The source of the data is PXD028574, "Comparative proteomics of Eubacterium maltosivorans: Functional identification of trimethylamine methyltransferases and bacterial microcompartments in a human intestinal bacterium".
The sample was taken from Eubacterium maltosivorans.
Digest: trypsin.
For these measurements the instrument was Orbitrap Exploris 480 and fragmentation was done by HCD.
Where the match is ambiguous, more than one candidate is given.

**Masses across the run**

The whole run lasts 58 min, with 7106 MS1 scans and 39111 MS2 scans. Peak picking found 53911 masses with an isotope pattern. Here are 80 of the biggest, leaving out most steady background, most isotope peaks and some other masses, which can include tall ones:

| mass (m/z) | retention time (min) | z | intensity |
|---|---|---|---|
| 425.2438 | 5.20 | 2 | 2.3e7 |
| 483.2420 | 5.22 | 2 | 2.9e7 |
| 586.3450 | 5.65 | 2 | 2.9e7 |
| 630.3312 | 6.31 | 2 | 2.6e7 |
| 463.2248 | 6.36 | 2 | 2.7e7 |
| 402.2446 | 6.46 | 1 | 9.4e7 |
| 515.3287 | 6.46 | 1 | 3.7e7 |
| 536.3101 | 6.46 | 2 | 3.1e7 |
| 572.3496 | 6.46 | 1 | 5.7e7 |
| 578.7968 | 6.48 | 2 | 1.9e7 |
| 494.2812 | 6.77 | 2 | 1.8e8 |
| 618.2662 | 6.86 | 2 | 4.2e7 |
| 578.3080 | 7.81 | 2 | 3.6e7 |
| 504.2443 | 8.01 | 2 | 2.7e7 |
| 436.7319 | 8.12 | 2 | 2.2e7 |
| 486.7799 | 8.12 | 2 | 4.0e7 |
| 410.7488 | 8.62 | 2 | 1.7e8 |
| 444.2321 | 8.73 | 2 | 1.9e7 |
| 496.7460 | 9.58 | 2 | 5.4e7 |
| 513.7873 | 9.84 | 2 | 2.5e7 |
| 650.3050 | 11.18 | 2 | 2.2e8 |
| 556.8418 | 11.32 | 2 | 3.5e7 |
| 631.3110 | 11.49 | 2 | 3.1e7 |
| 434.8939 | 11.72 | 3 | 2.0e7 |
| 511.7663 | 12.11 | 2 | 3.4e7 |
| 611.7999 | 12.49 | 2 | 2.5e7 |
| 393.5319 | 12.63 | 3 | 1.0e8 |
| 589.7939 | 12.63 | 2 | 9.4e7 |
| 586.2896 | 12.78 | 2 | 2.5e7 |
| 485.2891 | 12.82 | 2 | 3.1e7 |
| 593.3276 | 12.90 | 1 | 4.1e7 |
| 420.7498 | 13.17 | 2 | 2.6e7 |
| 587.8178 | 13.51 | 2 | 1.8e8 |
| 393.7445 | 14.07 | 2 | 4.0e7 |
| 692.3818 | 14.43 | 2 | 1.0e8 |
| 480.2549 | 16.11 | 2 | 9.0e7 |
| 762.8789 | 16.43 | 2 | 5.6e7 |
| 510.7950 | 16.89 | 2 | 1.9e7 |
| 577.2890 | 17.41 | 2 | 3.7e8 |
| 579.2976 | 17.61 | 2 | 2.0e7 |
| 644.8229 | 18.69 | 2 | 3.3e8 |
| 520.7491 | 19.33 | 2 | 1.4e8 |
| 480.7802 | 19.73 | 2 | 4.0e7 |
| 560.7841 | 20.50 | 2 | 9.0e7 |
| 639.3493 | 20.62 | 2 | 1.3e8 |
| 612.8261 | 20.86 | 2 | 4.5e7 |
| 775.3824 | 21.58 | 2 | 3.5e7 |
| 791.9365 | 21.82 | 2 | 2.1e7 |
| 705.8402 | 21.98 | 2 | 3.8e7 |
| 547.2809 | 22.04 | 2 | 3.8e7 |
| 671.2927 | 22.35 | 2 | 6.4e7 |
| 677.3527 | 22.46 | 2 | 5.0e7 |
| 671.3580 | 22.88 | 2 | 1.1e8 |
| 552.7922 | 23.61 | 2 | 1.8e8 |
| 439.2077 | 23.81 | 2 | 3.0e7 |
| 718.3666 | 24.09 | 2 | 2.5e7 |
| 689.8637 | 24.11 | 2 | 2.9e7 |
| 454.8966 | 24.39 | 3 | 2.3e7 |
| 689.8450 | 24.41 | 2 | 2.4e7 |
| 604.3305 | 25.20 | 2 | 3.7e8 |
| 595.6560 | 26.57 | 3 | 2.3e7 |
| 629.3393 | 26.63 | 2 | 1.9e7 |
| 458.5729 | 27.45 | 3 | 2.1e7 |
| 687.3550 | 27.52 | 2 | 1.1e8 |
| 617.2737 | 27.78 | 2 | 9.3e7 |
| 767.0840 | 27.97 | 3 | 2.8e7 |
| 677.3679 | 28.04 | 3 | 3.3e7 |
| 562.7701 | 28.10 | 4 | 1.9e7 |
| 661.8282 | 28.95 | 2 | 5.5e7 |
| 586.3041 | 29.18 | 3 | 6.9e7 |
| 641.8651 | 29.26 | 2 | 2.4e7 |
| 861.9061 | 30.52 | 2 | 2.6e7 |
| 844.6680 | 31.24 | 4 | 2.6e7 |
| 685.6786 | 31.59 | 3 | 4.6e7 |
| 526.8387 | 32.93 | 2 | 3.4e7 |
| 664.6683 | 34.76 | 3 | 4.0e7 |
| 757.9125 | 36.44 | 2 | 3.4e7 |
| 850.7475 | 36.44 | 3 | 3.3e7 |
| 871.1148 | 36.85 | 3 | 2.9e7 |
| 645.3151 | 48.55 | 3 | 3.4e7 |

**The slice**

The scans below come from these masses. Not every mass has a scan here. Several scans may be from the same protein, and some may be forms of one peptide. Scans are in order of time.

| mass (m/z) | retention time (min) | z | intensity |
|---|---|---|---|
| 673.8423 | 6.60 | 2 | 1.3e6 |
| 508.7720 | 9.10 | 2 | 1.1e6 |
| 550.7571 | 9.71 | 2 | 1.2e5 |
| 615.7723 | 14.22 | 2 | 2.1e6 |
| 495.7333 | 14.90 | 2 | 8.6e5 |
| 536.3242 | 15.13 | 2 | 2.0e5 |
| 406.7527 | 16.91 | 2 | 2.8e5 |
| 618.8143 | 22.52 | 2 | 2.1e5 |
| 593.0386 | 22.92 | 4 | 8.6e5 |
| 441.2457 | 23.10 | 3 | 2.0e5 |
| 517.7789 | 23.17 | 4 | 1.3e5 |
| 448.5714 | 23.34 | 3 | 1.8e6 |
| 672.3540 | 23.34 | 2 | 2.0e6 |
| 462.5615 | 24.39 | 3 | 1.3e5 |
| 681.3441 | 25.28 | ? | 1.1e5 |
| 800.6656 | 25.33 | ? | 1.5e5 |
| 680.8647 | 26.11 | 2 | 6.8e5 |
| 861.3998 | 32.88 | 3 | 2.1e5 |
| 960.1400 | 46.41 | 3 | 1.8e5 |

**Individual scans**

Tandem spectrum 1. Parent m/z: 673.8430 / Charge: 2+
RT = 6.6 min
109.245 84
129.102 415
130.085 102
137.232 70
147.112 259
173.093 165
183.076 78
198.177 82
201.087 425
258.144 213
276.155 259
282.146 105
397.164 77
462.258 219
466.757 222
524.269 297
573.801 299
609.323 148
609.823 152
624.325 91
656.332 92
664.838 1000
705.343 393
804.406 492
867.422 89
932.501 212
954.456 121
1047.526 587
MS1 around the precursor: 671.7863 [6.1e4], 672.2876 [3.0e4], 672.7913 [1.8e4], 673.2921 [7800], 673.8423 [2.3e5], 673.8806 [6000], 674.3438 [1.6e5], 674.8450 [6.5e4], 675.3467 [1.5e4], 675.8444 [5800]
Interpretation: EAVDKVNESVEK
Conf.: 99%
Source protein: YtxH domain-containing protein (CPZ25_000155, A0A4P9C3B5)
Ion assignments:
147.112  y1
276.155  y2
462.258  y4
705.343  y6
804.406  y7
932.501  y8
466.757  y8 2+
1047.526  y9
524.269  y9 2+
573.801  y10 2+
609.323  y11 2+
201.087  b2
129.102  y1-H2O
130.085  y1-NH3
258.144  y2-H2O
183.076  b2-H2O
282.146  b3-H2O
624.325  b6-H2O
867.422  b8-H2O
954.456  b9-H2O
173.093  a2
664.838  parent-H2O 2+
609.823  y11 2+ isotope

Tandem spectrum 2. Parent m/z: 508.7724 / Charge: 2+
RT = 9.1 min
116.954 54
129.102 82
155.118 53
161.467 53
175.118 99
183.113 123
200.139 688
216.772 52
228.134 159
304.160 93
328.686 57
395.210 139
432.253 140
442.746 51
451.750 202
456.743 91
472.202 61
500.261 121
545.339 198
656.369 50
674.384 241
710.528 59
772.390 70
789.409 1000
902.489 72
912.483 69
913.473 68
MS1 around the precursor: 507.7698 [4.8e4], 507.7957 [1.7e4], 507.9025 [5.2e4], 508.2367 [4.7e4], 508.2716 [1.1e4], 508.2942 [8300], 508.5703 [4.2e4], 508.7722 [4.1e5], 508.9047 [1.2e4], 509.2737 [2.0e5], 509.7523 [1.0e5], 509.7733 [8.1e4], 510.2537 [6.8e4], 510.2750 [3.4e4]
Interpretation: NLDELKER
Conf.: 99%
Source protein: YtxH domain-containing protein (CPZ25_000155, A0A4P9C3B5)
Ion assignments:
175.118  y1
304.160  y2
432.253  y3
545.339  y4
674.384  y5
789.409  y6
395.210  y6 2+
902.489  y7
451.750  y7 2+
228.134  b2
472.202  b4
656.369  y5-H2O
328.686  y5-H2O 2+
772.390  y6-NH3
442.746  y7-H2O 2+
200.139  a2
500.261  parent-NH3 2+

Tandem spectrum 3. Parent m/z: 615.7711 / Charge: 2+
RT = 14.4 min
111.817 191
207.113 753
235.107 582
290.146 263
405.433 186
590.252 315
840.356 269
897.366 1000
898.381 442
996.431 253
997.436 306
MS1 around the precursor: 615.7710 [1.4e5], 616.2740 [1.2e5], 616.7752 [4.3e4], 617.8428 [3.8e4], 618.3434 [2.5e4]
Interpretation: SFVGSYGQDDR
Conf.: 99%
Source protein: M18 family aminopeptidase (CPZ25_005430, A0A4P9C837)
Ion assignments:
290.146  y2
590.252  y5
840.356  y7
897.366  y8
996.431  y9
235.107  b2
207.113  a2
997.436  y9 isotope

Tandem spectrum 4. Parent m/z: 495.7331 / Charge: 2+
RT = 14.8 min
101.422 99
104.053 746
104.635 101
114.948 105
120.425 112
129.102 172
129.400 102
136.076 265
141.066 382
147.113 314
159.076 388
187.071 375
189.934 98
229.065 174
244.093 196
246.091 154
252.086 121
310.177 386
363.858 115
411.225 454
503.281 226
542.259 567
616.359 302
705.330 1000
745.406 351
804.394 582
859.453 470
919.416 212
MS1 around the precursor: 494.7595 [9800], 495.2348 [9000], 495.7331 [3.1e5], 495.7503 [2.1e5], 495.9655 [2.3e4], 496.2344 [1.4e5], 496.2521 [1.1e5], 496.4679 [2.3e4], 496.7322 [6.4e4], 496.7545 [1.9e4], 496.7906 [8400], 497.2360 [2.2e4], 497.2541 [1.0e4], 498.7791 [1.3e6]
Interpretation: ADVYMTYK
Conf.: 99%
Source protein: M18 family aminopeptidase (CPZ25_005430, A0A4P9C837)
Ion assignments:
147.113  y1
310.177  y2
411.225  y3
542.259  y4
705.330  y5
804.394  y6
919.416  y7
187.071  b2
129.102  y1-H2O
159.076  a2
104.053  immonium M
136.076  immonium Y

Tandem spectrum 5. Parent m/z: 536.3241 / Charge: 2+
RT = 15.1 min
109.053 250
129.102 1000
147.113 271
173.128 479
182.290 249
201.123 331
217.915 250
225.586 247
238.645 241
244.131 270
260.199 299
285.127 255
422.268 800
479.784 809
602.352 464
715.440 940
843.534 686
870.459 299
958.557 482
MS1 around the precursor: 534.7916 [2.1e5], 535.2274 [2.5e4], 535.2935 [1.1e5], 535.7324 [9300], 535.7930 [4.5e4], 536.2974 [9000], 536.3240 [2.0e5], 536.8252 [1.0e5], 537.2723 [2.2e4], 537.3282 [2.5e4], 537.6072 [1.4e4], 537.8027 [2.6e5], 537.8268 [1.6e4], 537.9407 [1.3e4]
Interpretation: IDKINEVLK
Conf.: 99%
Source protein: GGGtGRT protein (CPZ25_016665, A0A4V1GMD3)
Ion assignments:
147.113  y1
260.199  y2
602.352  y5
715.440  y6
843.534  y7
422.268  y7 2+
958.557  y8
479.784  y8 2+
129.102  y1-H2O
201.123  a2
244.131  int DK

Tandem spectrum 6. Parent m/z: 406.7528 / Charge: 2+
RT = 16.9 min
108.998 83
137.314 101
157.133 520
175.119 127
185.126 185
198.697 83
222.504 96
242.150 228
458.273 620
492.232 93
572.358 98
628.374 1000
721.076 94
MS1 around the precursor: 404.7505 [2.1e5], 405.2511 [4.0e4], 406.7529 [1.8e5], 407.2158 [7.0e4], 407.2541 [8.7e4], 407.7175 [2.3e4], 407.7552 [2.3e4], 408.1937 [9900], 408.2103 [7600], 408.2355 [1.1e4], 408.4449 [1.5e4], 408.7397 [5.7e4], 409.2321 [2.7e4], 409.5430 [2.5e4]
Interpretation: AIGLPVSR
Conf.: 98%
Source protein: Threonine synthase (CPZ25_007915, A0A4V1GLX0)
Ion assignments:
175.119  y1
458.273  y4
628.374  y6
185.126  b2
242.150  b3
157.133  a2

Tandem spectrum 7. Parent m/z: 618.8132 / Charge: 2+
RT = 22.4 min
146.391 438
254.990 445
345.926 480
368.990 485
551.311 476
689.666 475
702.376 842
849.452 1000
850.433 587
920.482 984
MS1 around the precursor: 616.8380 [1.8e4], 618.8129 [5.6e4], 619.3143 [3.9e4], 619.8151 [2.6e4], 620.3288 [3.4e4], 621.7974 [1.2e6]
Interpretation: TSQAFAEDLVR
Conf.: 90%
Source protein: Aminotransferase (CPZ25_012285, A0A4P9C9D1)
Ion assignments:
702.376  y6
849.452  y7
920.482  y8

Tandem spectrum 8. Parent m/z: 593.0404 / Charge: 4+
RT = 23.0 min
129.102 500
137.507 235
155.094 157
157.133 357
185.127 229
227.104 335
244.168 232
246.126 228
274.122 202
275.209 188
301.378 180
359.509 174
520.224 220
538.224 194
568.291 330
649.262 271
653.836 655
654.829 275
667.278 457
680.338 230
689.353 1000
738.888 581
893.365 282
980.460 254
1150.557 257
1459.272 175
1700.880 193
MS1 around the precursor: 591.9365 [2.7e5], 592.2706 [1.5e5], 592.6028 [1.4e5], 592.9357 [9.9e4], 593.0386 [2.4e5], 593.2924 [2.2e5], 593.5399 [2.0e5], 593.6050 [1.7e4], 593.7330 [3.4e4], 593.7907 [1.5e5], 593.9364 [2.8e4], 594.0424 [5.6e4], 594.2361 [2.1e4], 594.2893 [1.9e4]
Interpretation: C(pam)VYTEPEVAGVGLTEKDCEKK
Conf.: 40%
Source protein: Dihydrolipoyl dehydrogenase (lpdA, A0A4P9CBA1), if the peptide is right
Ion assignments:
275.209  y2
980.460  y8
1150.557  y10
653.836  y12 2+
689.353  y13 2+
738.888  y14 2+
568.291  y16 3+
274.122  b2
538.224  b4
667.278  b5
893.365  b7
129.102  y1-H2O
680.338  y13-H2O 2+
520.224  b4-H2O
649.262  b5-H2O
246.126  a2
227.104  int EP

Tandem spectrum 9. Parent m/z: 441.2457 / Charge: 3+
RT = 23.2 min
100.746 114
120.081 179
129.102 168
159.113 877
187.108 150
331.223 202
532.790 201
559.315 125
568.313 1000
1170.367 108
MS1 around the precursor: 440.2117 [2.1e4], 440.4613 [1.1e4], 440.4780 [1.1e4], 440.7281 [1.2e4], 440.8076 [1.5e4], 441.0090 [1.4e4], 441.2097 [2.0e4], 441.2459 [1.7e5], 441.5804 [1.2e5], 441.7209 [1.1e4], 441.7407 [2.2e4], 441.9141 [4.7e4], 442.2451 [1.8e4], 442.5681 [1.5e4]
Interpretation: SVATFSLAVDRR
Conf.: 90%
Source protein: Single-stranded DNA-binding protein (CPZ25_013170, A0A4P9CBM4)
Ion assignments:
331.223  y2
532.790  y9 2+
568.313  y10 2+
187.108  b2
559.315  y10-H2O 2+
159.113  a2
120.081  immonium F

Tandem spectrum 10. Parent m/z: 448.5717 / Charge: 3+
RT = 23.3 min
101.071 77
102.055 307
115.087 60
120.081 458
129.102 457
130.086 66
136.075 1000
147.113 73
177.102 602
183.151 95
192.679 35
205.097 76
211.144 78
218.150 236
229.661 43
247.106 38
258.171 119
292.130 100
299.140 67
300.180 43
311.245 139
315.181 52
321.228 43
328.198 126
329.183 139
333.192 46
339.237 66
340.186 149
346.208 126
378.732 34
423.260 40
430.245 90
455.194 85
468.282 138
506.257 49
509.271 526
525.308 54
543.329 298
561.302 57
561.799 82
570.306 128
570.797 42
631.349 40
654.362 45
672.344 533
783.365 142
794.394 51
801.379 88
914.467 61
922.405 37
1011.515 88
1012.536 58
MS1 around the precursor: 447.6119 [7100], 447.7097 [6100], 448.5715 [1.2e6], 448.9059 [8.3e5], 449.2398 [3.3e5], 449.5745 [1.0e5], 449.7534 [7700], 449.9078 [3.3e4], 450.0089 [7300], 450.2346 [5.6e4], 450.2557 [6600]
Interpretation: GFKPLEYYQAK
Conf.: 99%
Source protein: M18 family aminopeptidase (CPZ25_005430, A0A4P9C837)
Ion assignments:
147.113  y1
218.150  y2
346.208  y3
509.271  y4
801.379  y6
914.467  y7
1011.515  y8
506.257  y8 2+
570.306  y9 2+
205.097  b2
333.192  b3
430.245  b4
543.329  b5
129.102  y1-H2O
130.086  y1-NH3
328.198  y3-H2O
329.183  y3-NH3
783.365  y6-H2O
561.302  y9-H2O 2+
561.799  y9-NH3 2+
315.181  b3-H2O
654.362  b6-H2O
177.102  a2
183.151  int PL-CO
211.144  int PL
292.130  int YQ
339.237  int KPL
340.186  int PLE
455.194  int YYQ
468.282  int KPLE
101.071  immonium Q
102.055  immonium E
120.081  immonium F
136.075  immonium Y

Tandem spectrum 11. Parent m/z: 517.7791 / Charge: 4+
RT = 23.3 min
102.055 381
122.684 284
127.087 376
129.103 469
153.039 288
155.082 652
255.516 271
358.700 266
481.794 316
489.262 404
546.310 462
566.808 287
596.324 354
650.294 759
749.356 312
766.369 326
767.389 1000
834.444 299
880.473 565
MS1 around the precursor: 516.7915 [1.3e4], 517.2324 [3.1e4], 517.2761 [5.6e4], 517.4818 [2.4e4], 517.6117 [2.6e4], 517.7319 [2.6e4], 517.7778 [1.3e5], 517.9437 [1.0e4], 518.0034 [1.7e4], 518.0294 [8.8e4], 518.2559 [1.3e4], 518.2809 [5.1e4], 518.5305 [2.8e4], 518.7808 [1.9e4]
Interpretation: IKVHTGVGVAEVEVSDDSVK
Conf.: 60%
Source protein: Dihydrolipoyl dehydrogenase (lpdA, A0A4P9CBA1), if the peptide is right
Ion assignments:
650.294  y6
749.356  y7
481.794  b10 2+
546.310  b11 2+
129.103  y1-H2O
102.055  immonium E

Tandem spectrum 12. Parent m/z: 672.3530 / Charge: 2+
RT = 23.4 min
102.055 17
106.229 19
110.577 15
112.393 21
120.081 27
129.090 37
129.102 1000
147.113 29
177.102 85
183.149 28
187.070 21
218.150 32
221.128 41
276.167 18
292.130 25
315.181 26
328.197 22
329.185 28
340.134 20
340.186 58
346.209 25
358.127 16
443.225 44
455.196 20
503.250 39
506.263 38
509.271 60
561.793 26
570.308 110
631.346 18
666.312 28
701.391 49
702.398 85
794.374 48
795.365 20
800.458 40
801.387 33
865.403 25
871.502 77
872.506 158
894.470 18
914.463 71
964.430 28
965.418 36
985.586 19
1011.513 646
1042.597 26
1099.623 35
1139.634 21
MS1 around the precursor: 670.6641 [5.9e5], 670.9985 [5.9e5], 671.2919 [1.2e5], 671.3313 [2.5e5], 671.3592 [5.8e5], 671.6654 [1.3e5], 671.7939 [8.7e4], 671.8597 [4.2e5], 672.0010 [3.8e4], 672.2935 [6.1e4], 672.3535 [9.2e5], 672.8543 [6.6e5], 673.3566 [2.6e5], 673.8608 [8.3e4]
The same neutral mass as scan 10, in a different charge state and at about the same time. Recurring here: that scan's y2, y3, y4, y6, y7, y8, y8 2+ and y9 2+.
Interpretation: GFKPLEYYQAK
Conf.: 99%
Source protein: M18 family aminopeptidase (CPZ25_005430, A0A4P9C837)
Ion assignments:
147.113  y1
218.150  y2
346.209  y3
509.271  y4
801.387  y6
914.463  y7
1011.513  y8
506.263  y8 2+
570.308  y9 2+
129.102  y1-H2O
328.197  y3-H2O
329.185  y3-NH3
561.793  y9-NH3 2+
315.181  b3-H2O
177.102  a2
340.186  int PLE
455.196  int YYQ
503.250  int PLEY
666.312  int PLEYY
794.374  int PLEYYQ
102.055  immonium E
120.081  immonium F

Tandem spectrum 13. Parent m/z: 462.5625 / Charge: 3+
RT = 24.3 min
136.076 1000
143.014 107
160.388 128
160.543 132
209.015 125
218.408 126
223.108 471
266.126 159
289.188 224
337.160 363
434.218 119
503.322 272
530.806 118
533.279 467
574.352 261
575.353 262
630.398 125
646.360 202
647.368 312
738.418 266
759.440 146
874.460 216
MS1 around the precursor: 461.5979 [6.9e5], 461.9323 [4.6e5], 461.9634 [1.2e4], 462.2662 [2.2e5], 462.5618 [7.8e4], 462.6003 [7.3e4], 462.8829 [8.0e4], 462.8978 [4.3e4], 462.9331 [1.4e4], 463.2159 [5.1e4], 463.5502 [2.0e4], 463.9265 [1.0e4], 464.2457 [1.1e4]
Interpretation: SYNFDEIVDRK
Conf.: 75%
Source protein: cysteine-S-conjugate beta-lyase (CPZ25_018570, A0A4P9CER8), if the peptide is right
Ion assignments:
630.398  y5
759.440  y6
874.460  y7
223.108  a2
136.076  immonium Y
Probable second peptide in the scan: GHAAPVLYATLAAK/3 at m/z 461.60, with b3 266.126, y3 289.188, b4 337.160, b5 434.218, y5 503.322, b6 533.279, y6 574.352

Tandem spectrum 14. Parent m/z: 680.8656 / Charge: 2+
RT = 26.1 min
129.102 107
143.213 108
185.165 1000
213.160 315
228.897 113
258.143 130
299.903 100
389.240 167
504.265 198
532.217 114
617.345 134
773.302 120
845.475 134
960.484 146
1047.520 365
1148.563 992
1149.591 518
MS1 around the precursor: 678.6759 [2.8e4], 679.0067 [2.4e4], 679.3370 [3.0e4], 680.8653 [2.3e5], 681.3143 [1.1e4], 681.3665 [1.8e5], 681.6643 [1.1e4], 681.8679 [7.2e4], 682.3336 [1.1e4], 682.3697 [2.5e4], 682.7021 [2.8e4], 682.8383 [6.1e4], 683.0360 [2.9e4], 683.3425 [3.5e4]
Interpretation: VITSDEVLDLEK
Conf.: 99%
Source protein: Dihydrolipoyl dehydrogenase (lpdA, A0A4P9CBA1)
Ion assignments:
389.240  y3
504.265  y4
617.345  y5
845.475  y7
960.484  y8
1047.520  y9
1148.563  y10
213.160  b2
129.102  y1-H2O
258.143  y2-H2O
185.165  a2

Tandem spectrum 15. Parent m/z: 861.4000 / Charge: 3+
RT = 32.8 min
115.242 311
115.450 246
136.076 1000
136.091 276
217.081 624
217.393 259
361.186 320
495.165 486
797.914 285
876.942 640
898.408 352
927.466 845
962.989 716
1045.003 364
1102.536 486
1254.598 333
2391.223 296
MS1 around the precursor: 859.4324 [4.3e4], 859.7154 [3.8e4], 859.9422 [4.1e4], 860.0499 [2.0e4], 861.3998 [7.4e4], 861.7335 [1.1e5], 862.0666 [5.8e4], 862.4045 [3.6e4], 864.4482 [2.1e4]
Interpretation: TDYDYATGTLNIVEKTAYSDGER
Conf.: 90%
Source protein: GGGtGRT protein (CPZ25_016665, A0A4V1GMD3)
Ion assignments:
361.186  y3
898.408  y8
1254.598  y11
797.914  y14 2+
876.942  y16 2+
927.466  y17 2+
962.989  y18 2+
217.081  b2
495.165  b4
1045.003  b19-H2O 2+
136.076  immonium Y

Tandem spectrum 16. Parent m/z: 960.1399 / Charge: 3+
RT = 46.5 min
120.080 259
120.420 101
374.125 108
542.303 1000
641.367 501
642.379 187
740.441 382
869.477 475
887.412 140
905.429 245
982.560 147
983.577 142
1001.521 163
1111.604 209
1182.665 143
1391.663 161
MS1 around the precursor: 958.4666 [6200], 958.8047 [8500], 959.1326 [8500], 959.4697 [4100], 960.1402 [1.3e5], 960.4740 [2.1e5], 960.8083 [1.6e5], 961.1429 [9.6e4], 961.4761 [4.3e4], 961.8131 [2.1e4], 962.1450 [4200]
Interpretation: QLNDTYGIIEEDFASAELEVVPAGAAR
Conf.: 90%
Source protein: M18 family aminopeptidase (CPZ25_005430, A0A4P9C837)
Ion assignments:
542.303  y6
641.367  y7
740.441  y8
869.477  y9
982.560  y10
1111.604  y11
905.429  b8
887.412  b8-H2O
120.080  immonium F

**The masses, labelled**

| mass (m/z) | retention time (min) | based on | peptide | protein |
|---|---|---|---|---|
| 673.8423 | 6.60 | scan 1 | EAVDKVNESVEK | YtxH domain-containing protein (A0A4P9C3B5) |
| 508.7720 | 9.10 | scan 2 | NLDELKER | YtxH domain-containing protein (A0A4P9C3B5) |
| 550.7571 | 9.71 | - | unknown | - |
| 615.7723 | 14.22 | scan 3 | SFVGSYGQDDR | M18 family aminopeptidase (A0A4P9C837) |
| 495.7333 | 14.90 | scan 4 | ADVYMTYK | M18 family aminopeptidase (A0A4P9C837) |
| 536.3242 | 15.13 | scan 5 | IDKINEVLK | GGGtGRT protein (A0A4V1GMD3) |
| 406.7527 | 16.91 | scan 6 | AIGLPVSR | Threonine synthase (A0A4V1GLX0) |
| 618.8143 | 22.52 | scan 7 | TSQAFAEDLVR | Aminotransferase (A0A4P9C9D1) |
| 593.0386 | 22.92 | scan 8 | C(pam)VYTEPEVAGVGLTEKDCEKK (only a guess) | lpdA, if the peptide is right |
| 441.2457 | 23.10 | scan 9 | SVATFSLAVDRR | Single-stranded DNA-binding protein (A0A4P9CBM4) |
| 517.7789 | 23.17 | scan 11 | IKVHTGVGVAEVEVSDDSVK (uncertain) | lpdA, if the peptide is right |
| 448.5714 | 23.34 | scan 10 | GFKPLEYYQAK | M18 family aminopeptidase (A0A4P9C837) |
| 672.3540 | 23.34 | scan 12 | GFKPLEYYQAK | M18 family aminopeptidase (A0A4P9C837) |
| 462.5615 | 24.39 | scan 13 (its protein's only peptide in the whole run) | SYNFDEIVDRK (uncertain) | cysteine-S-conjugate beta-lyase (A0A4P9CER8), if the peptide is right (rests on one peptide) |
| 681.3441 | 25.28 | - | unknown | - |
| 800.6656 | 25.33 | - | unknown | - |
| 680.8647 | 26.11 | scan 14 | VITSDEVLDLEK | lpdA |
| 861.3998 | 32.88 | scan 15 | TDYDYATGTLNIVEKTAYSDGER | GGGtGRT protein (A0A4V1GMD3) |
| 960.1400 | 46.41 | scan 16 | QLNDTYGIIEEDFASAELEVVPAGAAR | M18 family aminopeptidase (A0A4P9C837) |

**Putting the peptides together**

- Scans 1 and 2: 2 peptides of YtxH domain-containing protein (CPZ25_000155, A0A4P9C3B5). These scans cover residues 3-10 and 24-35 of its 119 residues.
- Scans 3, 4, 10, 12 and 16: 4 peptides of M18 family aminopeptidase (CPZ25_005430, A0A4P9C837). These scans cover residues 67-77, 234-260, 267-277 and 464-471 of its 480 residues.
- Scans 5 and 15: 2 peptides of GGGtGRT protein (CPZ25_016665, A0A4V1GMD3). These scans cover residues 11-19 and 175-197 of its 332 residues.